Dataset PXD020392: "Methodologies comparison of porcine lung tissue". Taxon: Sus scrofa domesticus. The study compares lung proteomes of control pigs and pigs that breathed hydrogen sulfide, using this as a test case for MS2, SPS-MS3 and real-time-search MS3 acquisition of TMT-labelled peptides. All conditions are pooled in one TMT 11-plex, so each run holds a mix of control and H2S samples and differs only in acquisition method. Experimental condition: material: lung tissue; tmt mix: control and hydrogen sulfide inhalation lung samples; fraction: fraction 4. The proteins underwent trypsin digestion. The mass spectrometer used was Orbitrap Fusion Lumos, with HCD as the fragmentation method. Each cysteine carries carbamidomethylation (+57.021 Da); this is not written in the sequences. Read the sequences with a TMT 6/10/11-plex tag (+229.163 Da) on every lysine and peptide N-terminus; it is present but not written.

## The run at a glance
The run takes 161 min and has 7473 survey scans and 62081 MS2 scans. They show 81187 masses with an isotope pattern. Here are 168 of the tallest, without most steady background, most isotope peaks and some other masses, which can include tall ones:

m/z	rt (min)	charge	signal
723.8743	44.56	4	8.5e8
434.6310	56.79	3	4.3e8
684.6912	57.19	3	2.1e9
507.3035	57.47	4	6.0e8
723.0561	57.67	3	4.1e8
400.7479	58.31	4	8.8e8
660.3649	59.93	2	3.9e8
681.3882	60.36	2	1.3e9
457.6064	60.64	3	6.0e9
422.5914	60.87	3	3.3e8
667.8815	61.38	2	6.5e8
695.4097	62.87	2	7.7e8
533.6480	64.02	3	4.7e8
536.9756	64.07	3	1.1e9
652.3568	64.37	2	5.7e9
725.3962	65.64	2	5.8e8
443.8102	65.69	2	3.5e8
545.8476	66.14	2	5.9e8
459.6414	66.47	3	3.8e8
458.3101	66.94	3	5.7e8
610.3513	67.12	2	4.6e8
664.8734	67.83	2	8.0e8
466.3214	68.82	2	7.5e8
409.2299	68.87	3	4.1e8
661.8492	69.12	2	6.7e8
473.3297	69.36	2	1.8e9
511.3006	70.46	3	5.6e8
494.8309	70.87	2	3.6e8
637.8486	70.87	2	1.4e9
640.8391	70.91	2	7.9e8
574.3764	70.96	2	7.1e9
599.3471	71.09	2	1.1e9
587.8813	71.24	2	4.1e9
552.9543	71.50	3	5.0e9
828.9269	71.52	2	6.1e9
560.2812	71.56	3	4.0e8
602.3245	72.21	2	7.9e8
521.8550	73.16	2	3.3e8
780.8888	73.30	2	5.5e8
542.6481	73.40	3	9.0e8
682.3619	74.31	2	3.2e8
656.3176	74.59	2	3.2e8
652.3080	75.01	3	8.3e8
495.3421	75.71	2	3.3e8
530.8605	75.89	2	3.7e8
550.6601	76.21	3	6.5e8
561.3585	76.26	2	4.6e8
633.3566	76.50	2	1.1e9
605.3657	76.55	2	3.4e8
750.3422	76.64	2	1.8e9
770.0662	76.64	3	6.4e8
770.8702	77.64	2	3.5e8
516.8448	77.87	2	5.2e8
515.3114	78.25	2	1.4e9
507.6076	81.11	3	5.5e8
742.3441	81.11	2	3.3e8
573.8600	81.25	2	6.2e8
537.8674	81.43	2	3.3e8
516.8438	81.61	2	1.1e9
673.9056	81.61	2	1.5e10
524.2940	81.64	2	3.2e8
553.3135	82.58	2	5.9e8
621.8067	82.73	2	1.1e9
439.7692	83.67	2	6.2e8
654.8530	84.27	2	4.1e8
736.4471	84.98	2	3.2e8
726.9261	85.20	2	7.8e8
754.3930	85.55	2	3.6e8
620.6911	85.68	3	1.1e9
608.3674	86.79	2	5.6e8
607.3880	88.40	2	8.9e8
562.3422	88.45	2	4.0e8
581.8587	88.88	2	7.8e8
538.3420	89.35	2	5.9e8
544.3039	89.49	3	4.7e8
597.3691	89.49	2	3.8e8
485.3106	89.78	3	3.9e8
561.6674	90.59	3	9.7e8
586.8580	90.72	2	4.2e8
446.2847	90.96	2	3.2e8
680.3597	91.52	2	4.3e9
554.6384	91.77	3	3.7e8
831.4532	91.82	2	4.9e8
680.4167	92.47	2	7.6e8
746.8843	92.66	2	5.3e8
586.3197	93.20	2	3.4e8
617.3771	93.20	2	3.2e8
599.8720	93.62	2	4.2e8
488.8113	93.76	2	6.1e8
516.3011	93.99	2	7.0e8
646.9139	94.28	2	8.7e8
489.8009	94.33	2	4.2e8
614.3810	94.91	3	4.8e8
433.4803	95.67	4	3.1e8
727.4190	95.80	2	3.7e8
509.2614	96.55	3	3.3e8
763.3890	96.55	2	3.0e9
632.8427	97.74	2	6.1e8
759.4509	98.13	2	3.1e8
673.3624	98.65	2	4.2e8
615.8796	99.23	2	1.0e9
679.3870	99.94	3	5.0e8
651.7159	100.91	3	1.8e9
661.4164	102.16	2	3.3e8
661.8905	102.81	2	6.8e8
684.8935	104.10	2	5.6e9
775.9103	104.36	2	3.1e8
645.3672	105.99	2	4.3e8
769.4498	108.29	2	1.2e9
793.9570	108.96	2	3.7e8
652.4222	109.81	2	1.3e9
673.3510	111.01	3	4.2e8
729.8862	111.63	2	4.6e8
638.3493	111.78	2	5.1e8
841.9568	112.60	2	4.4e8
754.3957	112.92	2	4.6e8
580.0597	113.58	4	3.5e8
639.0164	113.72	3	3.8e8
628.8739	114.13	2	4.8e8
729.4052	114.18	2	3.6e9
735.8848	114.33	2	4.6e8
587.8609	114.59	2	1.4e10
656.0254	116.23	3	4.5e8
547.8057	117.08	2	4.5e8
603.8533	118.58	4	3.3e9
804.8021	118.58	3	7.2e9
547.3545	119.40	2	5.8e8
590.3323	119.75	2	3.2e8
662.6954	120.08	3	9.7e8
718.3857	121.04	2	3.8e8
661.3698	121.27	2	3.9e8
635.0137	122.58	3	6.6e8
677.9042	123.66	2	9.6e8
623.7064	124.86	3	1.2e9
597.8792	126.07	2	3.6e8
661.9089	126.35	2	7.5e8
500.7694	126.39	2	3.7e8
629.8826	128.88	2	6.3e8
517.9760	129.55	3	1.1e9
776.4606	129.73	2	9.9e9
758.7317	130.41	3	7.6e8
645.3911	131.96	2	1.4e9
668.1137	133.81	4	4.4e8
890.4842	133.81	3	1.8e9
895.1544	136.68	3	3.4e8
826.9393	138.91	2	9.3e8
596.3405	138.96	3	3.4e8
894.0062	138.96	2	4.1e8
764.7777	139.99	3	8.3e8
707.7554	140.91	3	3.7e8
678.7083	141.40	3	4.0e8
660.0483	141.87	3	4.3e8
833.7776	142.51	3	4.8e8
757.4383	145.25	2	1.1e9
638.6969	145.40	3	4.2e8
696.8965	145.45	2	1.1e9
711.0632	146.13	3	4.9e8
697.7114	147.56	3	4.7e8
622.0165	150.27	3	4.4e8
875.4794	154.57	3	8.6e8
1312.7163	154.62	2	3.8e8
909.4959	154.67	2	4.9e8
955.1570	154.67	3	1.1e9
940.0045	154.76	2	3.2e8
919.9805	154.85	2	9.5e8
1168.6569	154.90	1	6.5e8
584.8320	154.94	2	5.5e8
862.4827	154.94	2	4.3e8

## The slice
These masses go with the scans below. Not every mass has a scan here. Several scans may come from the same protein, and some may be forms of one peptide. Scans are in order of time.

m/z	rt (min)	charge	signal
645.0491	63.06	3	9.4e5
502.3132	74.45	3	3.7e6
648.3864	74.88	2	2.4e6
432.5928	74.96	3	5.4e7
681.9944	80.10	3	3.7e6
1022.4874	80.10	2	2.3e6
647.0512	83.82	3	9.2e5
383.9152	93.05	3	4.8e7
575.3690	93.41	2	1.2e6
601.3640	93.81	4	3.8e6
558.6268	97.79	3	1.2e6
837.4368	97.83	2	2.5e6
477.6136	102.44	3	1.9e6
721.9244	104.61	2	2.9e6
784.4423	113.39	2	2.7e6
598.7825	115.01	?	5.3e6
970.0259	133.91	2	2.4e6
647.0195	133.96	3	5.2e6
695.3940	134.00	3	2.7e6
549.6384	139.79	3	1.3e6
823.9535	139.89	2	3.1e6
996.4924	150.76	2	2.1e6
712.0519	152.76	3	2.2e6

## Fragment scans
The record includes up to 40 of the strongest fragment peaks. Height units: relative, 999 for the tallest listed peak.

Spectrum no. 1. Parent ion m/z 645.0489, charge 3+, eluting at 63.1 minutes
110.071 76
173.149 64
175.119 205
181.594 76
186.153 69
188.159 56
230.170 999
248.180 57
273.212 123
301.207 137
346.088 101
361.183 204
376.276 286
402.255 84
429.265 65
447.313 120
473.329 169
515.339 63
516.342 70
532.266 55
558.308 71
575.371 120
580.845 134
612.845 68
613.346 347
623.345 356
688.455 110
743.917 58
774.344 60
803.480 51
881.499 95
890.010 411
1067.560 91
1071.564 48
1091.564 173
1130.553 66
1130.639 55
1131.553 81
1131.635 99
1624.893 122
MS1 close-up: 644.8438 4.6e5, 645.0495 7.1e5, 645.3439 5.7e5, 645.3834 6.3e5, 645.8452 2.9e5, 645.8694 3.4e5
Peak labels: intact tag at 230.170, y1 at 376.276, b3 2+ at 402.255, y2 at 447.313, y3 at 575.371, b7 2+ at 623.345, y4 at 688.455, b9 2+ at 743.917, y8 at 1130.639, b6 at 1131.635
Proposed peptide: KESAEQNLQAK
P(correct): 0.99
From: Tektin (TEKT2, F1SV60)

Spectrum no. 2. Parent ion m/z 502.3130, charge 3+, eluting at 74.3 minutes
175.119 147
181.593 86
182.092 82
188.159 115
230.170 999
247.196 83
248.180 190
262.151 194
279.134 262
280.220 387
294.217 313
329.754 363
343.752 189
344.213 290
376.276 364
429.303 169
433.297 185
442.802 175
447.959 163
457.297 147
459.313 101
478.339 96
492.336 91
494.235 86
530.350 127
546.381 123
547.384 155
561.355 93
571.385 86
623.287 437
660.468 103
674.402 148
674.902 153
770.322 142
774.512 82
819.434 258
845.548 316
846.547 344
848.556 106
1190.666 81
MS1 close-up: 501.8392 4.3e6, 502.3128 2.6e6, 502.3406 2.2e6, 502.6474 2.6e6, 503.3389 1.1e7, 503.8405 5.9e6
Peak labels: intact tag at 230.170, y2 at 279.134, b1 2+ at 294.217, b2 2+ at 343.752, b4 2+ at 442.802, b5 2+ at 492.336, y7 at 819.434
Proposed peptide: KVPTVSRPY
P(correct): 0.98
From: Vesicle-trafficking protein SEC22b (SEC22B, A0A0B8RSA5)

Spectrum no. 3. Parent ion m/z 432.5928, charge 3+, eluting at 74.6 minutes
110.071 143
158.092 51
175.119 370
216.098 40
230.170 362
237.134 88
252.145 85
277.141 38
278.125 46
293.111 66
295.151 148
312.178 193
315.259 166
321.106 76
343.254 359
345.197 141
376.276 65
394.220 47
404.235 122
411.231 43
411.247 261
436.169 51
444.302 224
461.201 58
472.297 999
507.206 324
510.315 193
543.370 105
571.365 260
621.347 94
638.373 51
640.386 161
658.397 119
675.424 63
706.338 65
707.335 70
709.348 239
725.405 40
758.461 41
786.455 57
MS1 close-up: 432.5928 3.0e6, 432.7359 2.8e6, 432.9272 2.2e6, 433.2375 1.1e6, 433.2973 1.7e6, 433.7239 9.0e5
Peak labels: immonium H at 110.071, y1-NH3 at 158.092, y1 at 175.119, int(SQ) at 216.098, intact tag at 230.170, int(VH) at 237.134, y2-NH3 at 295.151, y2 at 312.178, a1 at 315.259, b1 at 343.254, y3-NH3 at 394.220, y3 at 411.247, a2 at 444.302, b2 at 472.297, y4 at 510.315, a3 at 543.370, b3 at 571.365, y5-NH3 at 621.347, y5 at 638.373, b4-H2O at 640.386, b4 at 658.397, y6 at 725.405, a5 at 758.461, b5 at 786.455
Proposed peptide: LEVSQVVHR
P(correct): 0.99
From: Serpin domain-containing protein (A0A8D0S8K0)

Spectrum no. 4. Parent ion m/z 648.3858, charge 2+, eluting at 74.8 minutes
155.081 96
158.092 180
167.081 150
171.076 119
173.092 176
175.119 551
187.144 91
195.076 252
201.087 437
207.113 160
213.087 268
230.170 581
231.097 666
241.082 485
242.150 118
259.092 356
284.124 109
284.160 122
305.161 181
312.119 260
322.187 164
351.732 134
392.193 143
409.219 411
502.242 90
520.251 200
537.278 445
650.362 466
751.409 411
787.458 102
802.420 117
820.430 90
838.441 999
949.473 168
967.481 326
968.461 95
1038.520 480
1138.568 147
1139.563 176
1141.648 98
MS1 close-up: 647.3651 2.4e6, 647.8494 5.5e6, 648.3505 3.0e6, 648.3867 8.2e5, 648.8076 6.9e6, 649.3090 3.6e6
Peak labels: y1-NH3 at 158.092, y1 at 175.119, intact tag at 230.170
Proposed peptide: LEVSQVVHR
P(correct): 0.60
From: Serpin domain-containing protein (A0A8D0S8K0), if the peptide is right

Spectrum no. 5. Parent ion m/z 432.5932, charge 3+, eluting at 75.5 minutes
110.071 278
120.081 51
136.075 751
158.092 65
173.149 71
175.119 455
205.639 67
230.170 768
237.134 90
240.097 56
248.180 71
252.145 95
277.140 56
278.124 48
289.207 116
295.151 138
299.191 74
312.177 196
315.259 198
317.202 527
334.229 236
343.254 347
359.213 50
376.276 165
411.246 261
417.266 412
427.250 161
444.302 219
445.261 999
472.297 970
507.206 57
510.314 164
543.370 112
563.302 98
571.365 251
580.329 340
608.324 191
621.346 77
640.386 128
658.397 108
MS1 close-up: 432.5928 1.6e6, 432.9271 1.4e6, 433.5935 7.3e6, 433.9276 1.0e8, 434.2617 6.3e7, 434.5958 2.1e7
Same precursor as scan 3. Recurring here: that scan's b1, b2, b3, b4, y1, y2, y3 and y4.
Peak labels: immonium H at 110.071, y1-NH3 at 158.092, y1 at 175.119, intact tag at 230.170, int(VH) at 237.134, y2-NH3 at 295.151, y2 at 312.177, a1 at 315.259, b1 at 343.254, y3 at 411.246, a2 at 444.302, b2 at 472.297, y4 at 510.314, a3 at 543.370, b3 at 571.365, y5-NH3 at 621.346, b4-H2O at 640.386, b4 at 658.397
Proposed peptide: LEVSQVVHR
P(correct): 0.99
From: Serpin domain-containing protein (A0A8D0S8K0)

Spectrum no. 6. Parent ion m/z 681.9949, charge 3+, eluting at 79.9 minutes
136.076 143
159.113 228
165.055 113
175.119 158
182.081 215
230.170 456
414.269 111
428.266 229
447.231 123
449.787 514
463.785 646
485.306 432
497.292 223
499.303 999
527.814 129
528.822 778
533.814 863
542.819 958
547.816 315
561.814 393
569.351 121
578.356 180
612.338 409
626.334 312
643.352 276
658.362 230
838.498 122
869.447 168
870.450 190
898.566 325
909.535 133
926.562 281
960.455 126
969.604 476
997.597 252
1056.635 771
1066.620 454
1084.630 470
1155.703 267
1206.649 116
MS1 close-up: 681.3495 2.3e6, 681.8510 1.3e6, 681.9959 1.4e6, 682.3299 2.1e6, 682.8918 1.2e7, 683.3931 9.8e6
Peak labels: y1 at 175.119, intact tag at 230.170, y4 at 447.231, y6 at 643.352, b4 at 658.362, y8 at 869.447
Proposed peptide: LAEDEGDSEPEPVGQSR
P(correct): 0.90
From: Tyrosine-protein kinase BAZ1B (A0A8D0QHD3)

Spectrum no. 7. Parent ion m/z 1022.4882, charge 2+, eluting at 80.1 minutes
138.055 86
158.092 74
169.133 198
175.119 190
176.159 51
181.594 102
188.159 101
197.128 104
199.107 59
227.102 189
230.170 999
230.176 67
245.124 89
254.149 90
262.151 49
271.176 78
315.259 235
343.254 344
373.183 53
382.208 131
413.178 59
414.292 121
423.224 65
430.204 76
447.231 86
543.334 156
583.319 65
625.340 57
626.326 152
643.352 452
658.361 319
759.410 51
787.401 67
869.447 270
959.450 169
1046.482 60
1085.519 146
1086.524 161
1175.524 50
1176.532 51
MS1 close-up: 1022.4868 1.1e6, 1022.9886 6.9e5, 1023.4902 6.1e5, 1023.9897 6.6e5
The same neutral mass as scan 6, at another charge and at about the same time. Recurring here: that scan's b4, y1, y4, y6 and y8.
Peak labels: y1-NH3 at 158.092, int(PV-CO) at 169.133, y1 at 175.119, int(PV) at 197.128, int(EP-CO) at 199.107, int(EP) at 227.102, intact tag at 230.170, y2-NH3 at 245.124, int(PVG) at 254.149, y2 at 262.151, a1 at 315.259, b1 at 343.254, y3-NH3 at 373.183, int(PVGQ) at 382.208, b2 at 414.292, int(PEPV) at 423.224, y4-NH3 at 430.204, y4 at 447.231, b3 at 543.334, y6-H2O at 625.340, y6-NH3 at 626.326, y6 at 643.352, b4 at 658.361, a5 at 759.410, b5 at 787.401, y8 at 869.447, b7 at 959.450, b8 at 1046.482, y10 at 1085.519, y10 iso1 at 1086.524, b9 at 1175.524, b9 iso1 at 1176.532
Proposed peptide: LAEDEGDSEPEPVGQSR
P(correct): 0.99
From: Tyrosine-protein kinase BAZ1B (A0A8D0QHD3)

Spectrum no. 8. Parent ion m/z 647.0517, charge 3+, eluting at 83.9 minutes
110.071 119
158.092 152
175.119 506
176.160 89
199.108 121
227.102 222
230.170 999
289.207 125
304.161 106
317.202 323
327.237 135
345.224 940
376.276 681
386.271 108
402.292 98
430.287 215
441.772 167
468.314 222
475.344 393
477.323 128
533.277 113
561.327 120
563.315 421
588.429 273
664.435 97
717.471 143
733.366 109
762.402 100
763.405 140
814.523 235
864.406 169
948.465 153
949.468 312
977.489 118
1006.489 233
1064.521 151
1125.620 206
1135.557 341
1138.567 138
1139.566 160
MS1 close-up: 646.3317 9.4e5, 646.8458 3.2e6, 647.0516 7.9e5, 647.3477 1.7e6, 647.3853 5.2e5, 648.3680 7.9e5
Peak labels: intact tag at 230.170, y1 at 376.276, b1 at 386.271, b6 2+ at 441.772, b2-NH3 at 468.314, y2 at 475.344, b9 2+ at 563.315, y3 at 588.429, b4-NH3 at 664.435, y4 at 717.471, y5 at 814.523, b9 at 1125.620
Proposed peptide: RVPVSNAGDPEIVK
P(correct): 0.99
From: Nardilysin (NRDC, A0A287AAA2)

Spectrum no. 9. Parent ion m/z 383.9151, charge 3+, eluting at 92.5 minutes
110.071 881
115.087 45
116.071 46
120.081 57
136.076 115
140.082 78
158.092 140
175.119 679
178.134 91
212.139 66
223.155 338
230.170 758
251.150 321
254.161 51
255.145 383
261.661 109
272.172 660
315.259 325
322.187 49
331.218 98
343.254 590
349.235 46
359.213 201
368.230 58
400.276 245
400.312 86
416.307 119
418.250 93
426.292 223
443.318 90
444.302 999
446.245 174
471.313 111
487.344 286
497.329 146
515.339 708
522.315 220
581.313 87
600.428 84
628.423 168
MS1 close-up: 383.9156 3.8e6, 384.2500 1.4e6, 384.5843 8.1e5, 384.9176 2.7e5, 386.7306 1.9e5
Peak labels: immonium H at 110.071, y1-NH3 at 158.092, y1 at 175.119, int(LH-CO) at 223.155, intact tag at 230.170, int(LH) at 251.150, y2-H2O at 254.161, y2-NH3 at 255.145, y4 2+ at 261.661, y2 at 272.172, a1 at 315.259, int(ALH) at 322.187, b1 at 343.254, y3-NH3 at 368.230, a2 at 416.307, b2-H2O at 426.292, b2 at 444.302, a3 at 487.344, b3-H2O at 497.329, b3 at 515.339, y4 at 522.315, a4 at 600.428, b4 at 628.423
Proposed peptide: ITALHLPR
P(correct): 0.99
From: Serpin domain-containing protein (A0A8D0S8K0)

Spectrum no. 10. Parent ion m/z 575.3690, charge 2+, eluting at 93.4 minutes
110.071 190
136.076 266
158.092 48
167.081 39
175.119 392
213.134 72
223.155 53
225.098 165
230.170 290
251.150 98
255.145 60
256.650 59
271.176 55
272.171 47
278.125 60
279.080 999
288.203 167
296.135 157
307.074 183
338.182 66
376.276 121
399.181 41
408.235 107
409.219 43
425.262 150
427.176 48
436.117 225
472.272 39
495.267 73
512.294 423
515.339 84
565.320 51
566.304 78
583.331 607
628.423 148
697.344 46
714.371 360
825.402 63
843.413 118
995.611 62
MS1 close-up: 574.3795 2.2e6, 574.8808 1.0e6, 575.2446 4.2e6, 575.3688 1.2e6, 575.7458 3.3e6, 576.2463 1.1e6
The same neutral mass as scan 9, at another charge. Shared peaks include that scan's b3, b4, y1 and y2.
Peak labels: immonium H at 110.071, y1-NH3 at 158.092, y1 at 175.119, intact tag at 230.170, y2-NH3 at 255.145, y2 at 272.171, b3 at 515.339, b4 at 628.423
Proposed peptide: ITALHLPR
P(correct): 0.99
From: Serpin domain-containing protein (A0A8D0S8K0)

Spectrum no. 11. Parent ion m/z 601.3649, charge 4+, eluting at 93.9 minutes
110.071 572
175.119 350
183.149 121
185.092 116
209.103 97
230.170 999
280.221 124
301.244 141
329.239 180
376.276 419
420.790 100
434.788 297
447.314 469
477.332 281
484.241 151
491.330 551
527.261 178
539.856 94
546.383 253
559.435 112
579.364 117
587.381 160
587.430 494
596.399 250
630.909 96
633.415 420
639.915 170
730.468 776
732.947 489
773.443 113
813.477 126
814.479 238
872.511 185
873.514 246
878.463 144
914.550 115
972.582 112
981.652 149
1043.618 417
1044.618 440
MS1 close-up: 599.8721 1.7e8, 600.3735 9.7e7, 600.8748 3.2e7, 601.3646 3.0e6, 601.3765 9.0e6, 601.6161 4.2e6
Peak labels: immonium H at 110.071, int(PS) at 185.092, int(AH) at 209.103, intact tag at 230.170, y1 at 376.276, b4 2+ at 434.788, y2 at 447.314, int(PLSAD) at 484.241, b5 2+ at 491.330, b6 2+ at 539.856, y3 at 546.383, a1 at 559.435, b1 at 587.430, b7 2+ at 596.399, b8-H2O 2+ at 630.909, y4 at 633.415, b8 2+ at 639.915, y5 at 730.468, b10 2+ at 732.947, b5 at 981.652
Proposed peptide: KPPSLPLSADAHPSVAK
P(correct): 0.99
From: BAG family molecular chaperone regulator 5 (BAG5, K9IVC2)

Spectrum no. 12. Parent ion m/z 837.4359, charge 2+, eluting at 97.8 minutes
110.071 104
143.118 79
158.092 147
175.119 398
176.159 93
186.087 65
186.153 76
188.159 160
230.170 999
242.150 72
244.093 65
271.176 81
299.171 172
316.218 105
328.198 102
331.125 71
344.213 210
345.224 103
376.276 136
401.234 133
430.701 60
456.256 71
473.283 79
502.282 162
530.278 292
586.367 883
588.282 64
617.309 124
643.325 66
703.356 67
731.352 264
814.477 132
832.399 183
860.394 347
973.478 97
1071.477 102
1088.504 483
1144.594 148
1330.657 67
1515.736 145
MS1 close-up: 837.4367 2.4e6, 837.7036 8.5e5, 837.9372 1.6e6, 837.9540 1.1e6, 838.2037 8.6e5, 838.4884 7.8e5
Peak labels: y1-NH3 at 158.092, y1 at 175.119, int(QG) at 186.087, intact tag at 230.170, int(LQ) at 242.150, int(NE) at 244.093, y2-NH3 at 271.176, int(LQG) at 299.171, a1 at 316.218, y3-NH3 at 328.198, int(ESN) at 331.125, b1 at 344.213, y3 at 345.224, b2 at 401.234, y4-NH3 at 456.256, y4 at 473.283, a3 at 502.282, b3 at 530.278, y5 at 586.367, b4 at 617.309, a5 at 703.356, b5 at 731.352, y7 at 814.477, a6 at 832.399, b6 at 860.394, b7 at 973.478, b8-NH3 at 1071.477, b8 at 1088.504, y10 at 1144.594, y12 at 1330.657
Proposed peptide: NGESNELDLQGIR
P(correct): 0.99
From: Canopy FGF signaling regulator 2 (CNPY2, A0A8D1D8B1)

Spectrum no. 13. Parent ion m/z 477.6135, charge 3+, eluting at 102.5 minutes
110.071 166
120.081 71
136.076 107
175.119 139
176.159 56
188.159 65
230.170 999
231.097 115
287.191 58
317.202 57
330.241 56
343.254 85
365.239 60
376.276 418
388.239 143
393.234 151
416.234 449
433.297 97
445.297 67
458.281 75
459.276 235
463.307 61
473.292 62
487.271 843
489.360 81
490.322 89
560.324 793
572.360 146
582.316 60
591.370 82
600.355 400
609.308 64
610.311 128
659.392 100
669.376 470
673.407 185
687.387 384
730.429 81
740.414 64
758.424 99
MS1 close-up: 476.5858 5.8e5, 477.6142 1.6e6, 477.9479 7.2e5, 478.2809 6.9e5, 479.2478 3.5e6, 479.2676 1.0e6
Peak labels: intact tag at 230.170, b1 at 287.191, y1 at 376.276, a2 at 388.239, b2 at 416.234, y2-H2O at 445.297, a3 at 459.276, y2 at 463.307, b3 at 487.271, y3 at 560.324, a4 at 572.360, b4 at 600.355, a5 at 659.392, b5-H2O at 669.376, y4 at 673.407, b5 at 687.387, a6 at 730.429, b6-H2O at 740.414, b6 at 758.424
Proposed peptide: GEALSALD(-h2o)SK
P(correct): 0.70
Other possibilities: GEALSALDS(-h2o)K (confidence 0.20)
The site of the modification is ambiguous.
From: Vesicle-trafficking protein SEC22b (SEC22B, A0A0B8RSA5)

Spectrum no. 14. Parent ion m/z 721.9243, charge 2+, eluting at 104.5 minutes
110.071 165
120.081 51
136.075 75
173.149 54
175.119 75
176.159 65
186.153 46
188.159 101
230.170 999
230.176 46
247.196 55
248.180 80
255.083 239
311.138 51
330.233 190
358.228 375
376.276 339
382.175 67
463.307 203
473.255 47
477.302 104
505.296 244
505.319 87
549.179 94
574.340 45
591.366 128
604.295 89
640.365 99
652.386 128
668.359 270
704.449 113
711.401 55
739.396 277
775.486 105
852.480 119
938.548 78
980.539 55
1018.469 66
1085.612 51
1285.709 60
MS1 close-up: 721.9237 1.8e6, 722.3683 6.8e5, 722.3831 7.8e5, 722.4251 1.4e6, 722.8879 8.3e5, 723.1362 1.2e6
Peak labels: immonium F at 120.081, immonium Y at 136.075, intact tag at 230.170, int(FY) at 311.138, a1 at 330.233, b1 at 358.228, y1 at 376.276, int(FYA) at 382.175, y2 at 463.307, a2 at 477.302, b2 at 505.296, y3-NH3 at 574.340, y3 at 591.366, a3 at 640.365, b3 at 668.359, y4 at 704.449, a4 at 711.401, b4 at 739.396, y5 at 775.486, b5 at 852.480, y6 at 938.548, b6 at 980.539, y7 at 1085.612
Proposed peptide: QFYALQSK
P(correct): 0.99
From: Neutrophil cytosol factor 4 (NCF4, A0A0B8RTF7)

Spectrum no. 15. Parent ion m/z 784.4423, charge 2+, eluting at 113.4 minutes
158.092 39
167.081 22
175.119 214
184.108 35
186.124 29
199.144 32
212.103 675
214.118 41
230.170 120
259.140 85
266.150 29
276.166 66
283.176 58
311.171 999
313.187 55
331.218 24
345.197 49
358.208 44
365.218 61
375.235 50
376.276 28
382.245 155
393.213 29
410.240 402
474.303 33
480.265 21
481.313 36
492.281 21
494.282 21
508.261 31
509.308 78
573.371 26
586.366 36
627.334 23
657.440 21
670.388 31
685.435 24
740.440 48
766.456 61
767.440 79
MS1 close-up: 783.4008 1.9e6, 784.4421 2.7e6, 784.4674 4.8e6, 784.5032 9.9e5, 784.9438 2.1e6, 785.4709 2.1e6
Peak labels: intact tag at 230.170, b1 at 331.218, y1 at 376.276, b2 at 494.282
Proposed peptide: TYYYSLATK
P(correct): 0.90
From: Tyrosine-protein kinase (ZAP70, A0A8D0LLZ6)

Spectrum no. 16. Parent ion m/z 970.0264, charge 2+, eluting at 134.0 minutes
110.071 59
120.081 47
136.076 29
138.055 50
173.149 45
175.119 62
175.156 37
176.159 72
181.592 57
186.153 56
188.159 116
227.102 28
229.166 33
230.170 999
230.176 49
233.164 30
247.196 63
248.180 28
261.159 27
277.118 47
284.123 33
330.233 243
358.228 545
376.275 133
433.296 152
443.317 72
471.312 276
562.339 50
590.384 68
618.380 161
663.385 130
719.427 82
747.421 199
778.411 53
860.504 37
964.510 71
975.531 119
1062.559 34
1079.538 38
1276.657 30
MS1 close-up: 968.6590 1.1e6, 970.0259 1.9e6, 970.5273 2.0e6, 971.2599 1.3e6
Peak labels: immonium F at 120.081, intact tag at 230.170, int(LF-CO) at 233.164, int(LF) at 261.159, int(FE) at 277.118, a1 at 330.233, b1 at 358.228, y1 at 376.275, y2 at 433.296, a2 at 443.317, b2 at 471.312, y3 at 562.339, a3 at 590.384, b3 at 618.380, y4 at 663.385, a4 at 719.427, b4 at 747.421, y5 at 778.411, b5 at 860.504, y7 at 964.510, b6 at 975.531, b7 at 1062.559, y8 at 1079.538, b9 at 1276.657
Proposed peptide: QLFEIDSVDTEGK
P(correct): 0.99
From: BAG family molecular chaperone regulator 5 (BAG5, K9IVC2)

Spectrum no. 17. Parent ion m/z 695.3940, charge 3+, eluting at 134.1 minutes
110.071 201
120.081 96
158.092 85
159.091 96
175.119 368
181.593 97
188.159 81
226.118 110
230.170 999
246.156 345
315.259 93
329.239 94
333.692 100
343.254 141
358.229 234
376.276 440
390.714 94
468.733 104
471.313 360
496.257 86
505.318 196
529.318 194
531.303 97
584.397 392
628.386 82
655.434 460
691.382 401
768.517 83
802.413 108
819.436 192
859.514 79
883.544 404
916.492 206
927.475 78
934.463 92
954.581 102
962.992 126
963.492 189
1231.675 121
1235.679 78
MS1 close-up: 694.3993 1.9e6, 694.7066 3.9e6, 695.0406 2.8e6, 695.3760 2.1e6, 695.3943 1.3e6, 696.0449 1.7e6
Peak labels: int(PQ) at 226.118, intact tag at 230.170, b1 at 358.229, y1 at 376.276, b2 at 471.313, y2 at 505.318, b3 at 584.397, b4 at 655.434, y4 at 691.382, b5 at 768.517, y5-NH3 at 802.413, y5 at 819.436, b6 at 883.544, y6 at 916.492, b7 at 954.581
Proposed peptide: QLLALDAVDPQGEEK
P(correct): 0.99
From: BAG family molecular chaperone regulator 5 (BAG5, K9IVC2)

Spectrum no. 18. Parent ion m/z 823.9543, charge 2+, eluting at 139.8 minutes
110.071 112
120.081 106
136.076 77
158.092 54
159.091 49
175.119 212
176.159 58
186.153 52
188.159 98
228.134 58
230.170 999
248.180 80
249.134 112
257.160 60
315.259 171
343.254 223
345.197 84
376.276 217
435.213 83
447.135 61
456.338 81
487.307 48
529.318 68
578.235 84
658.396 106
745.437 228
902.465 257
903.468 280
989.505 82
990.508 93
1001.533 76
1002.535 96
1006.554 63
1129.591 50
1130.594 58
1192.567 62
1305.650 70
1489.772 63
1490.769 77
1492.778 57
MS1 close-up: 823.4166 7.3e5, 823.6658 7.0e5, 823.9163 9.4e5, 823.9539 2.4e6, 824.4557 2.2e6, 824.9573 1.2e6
Peak labels: y1-NH3 at 158.092, y1 at 175.119, intact tag at 230.170, y2-NH3 at 257.160, a1 at 315.259, b1 at 343.254, int(SDED) at 447.135, b2 at 456.338, b4 at 658.396, y6 at 745.437, b6 at 902.465, b6 iso1 at 903.468, y8 at 989.505, y8 iso1 at 990.508, b7 at 1001.533, b7 iso1 at 1002.535, b8 at 1129.591, b8 iso1 at 1130.594
Proposed peptide: LLSDEDVQLMVR
P(correct): 0.99
From: Neutrophil cytosol factor 4 (NCF4, A0A0B8RTF7)

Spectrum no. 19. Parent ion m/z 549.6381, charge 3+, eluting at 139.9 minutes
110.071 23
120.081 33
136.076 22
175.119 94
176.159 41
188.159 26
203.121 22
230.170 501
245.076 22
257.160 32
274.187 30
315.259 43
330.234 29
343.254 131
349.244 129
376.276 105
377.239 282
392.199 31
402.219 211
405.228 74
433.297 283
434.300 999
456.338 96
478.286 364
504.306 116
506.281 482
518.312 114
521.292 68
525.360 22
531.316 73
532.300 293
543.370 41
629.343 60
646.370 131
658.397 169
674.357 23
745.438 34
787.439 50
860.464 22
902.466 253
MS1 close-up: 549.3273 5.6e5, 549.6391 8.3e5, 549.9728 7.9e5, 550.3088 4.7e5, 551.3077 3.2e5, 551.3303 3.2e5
Same neutral mass as scan 18, at another charge and at about the same time. Recurring here: scan 18's b1, b2, b4, b6, y1 and y6.
Peak labels: y1 at 175.119, intact tag at 230.170, y2-NH3 at 257.160, y2 at 274.187, a1 at 315.259, b1 at 343.254, y3 at 405.228, b2 at 456.338, y4 at 518.312, b3-H2O at 525.360, b3 at 543.370, y5-NH3 at 629.343, y5 at 646.370, b4 at 658.397, y6 at 745.438, b5 at 787.439, y7 at 860.464, b6 at 902.466
Proposed peptide: LLSDEDVQLMVR
P(correct): 0.99
From: Neutrophil cytosol factor 4 (NCF4, A0A0B8RTF7)

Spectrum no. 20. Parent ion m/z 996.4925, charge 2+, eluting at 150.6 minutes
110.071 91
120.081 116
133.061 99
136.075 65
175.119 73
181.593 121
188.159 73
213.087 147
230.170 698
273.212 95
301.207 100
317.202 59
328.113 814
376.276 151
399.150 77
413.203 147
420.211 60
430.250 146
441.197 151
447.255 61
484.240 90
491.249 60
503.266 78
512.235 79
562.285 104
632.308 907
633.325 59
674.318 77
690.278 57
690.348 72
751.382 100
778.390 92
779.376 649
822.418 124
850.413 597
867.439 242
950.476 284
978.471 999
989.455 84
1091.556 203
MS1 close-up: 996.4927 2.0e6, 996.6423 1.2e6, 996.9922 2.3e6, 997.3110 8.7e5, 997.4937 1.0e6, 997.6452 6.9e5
Peak labels: immonium F at 120.081, y1 at 133.061, int(PD) at 213.087, intact tag at 230.170, a1 at 273.212, b1 at 301.207, int(PDD) at 328.113, b2 at 430.250, int(LPDD) at 441.197, int(PDDIA) at 512.235, b4 at 632.308, a5 at 751.382, b5 at 779.376, a6 at 822.418, b6 at 850.413, a7 at 950.476, b7 at 978.471, b8 at 1091.556
Proposed peptide: AESDFAQLPDDIAVSAN
P(correct): 0.99
From: Neutrophil cytosol factor 4 (NCF4, A0A0B8RTF7)

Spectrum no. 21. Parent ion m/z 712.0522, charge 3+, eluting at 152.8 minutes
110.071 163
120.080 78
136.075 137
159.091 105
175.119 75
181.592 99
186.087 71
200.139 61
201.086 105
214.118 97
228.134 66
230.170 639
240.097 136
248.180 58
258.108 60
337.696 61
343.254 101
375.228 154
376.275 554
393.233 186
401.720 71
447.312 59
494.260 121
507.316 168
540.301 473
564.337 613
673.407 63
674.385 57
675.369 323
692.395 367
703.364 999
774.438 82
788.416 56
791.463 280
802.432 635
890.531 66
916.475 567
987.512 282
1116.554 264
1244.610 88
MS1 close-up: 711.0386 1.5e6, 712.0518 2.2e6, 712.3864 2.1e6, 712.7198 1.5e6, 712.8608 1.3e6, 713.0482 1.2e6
Peak labels: immonium F at 120.080, immonium Y at 136.075, int(NA) at 186.087, int(QV-CO) at 200.139, int(AE) at 201.086, int(VN) at 214.118, int(QV) at 228.134, intact tag at 230.170, int(EQ-H2O) at 240.097, int(EQ) at 258.108, y1 at 376.275, b1 at 393.233, y2 at 507.316, b2 at 540.301, y3 at 564.337, y4-H2O at 674.385, a3 at 675.369, y4 at 692.395, b3 at 703.364, y5-NH3 at 774.438, y5 at 791.463, b4 at 802.432, y6 at 890.531, b5 at 916.475, b6 at 987.512, b7 at 1116.554, b8 at 1244.610
Proposed peptide: YFYVNAEQVVQGMK
P(correct): 0.99
From: Thioredoxin domain-containing protein 12 (TXNDC12, A0A4X1WAN2)

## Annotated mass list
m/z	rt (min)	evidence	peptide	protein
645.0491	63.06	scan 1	KESAEQNLQAK	TEKT2
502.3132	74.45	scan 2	KVPTVSRPY	SEC22B
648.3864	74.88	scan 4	LEVSQVVHR (uncertain)	Serpin domain-containing protein (A0A8D0S8K0), if the peptide is right
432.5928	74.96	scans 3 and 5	LEVSQVVHR	Serpin domain-containing protein (A0A8D0S8K0)
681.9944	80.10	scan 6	LAEDEGDSEPEPVGQSR	Tyrosine-protein kinase BAZ1B (A0A8D0QHD3)
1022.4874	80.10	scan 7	LAEDEGDSEPEPVGQSR	Tyrosine-protein kinase BAZ1B (A0A8D0QHD3)
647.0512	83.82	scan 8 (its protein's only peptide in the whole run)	RVPVSNAGDPEIVK	NRDC (rests on one peptide)
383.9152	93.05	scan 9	ITALHLPR	Serpin domain-containing protein (A0A8D0S8K0)
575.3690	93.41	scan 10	ITALHLPR	Serpin domain-containing protein (A0A8D0S8K0)
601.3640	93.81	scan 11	KPPSLPLSADAHPSVAK	BAG5
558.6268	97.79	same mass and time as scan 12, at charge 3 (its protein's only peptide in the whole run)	NGESNELDLQGIR	CNPY2 (rests on one peptide)
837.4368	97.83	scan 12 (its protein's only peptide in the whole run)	NGESNELDLQGIR	CNPY2 (rests on one peptide)
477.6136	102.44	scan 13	GEALSALD(-h2o)SK (site uncertain)	SEC22B
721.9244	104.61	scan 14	QFYALQSK	NCF4
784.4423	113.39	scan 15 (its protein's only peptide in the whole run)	TYYYSLATK	ZAP70 (rests on one peptide)
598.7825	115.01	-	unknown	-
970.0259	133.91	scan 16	QLFEIDSVDTEGK	BAG5
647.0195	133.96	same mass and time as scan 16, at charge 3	QLFEIDSVDTEGK	BAG5
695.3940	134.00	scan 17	QLLALDAVDPQGEEK	BAG5
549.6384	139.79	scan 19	LLSDEDVQLMVR	NCF4
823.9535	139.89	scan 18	LLSDEDVQLMVR	NCF4
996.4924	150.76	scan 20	AESDFAQLPDDIAVSAN	NCF4
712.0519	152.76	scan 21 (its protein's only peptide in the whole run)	YFYVNAEQVVQGMK	TXNDC12 (rests on one peptide)

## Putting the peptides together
- Scans 2 and 13: 2 peptides of Vesicle-trafficking protein SEC22b (SEC22B, A0A0B8RSA5). These scans cover residues 102-110 and 160-169 of its 215 residues.
- Scans 3, 5, 9 and 10: 2 peptides of Serpin domain-containing protein (A0A8D0S8K0). These scans cover residues 359-366 and 403-411 of its 471 residues. Scan 4 may belong here too.
- Scans 11, 16 and 17: 3 peptides of BAG family molecular chaperone regulator 5 (BAG5, K9IVC2). These scans cover residues 49-61, 169-185 and 405-419 of its 447 residues.
- Scans 14, 18, 19 and 20: 3 peptides of Neutrophil cytosol factor 4 (NCF4, A0A0B8RTF7). These scans cover residues 11-27, 63-70 and 299-310 of its 341 residues.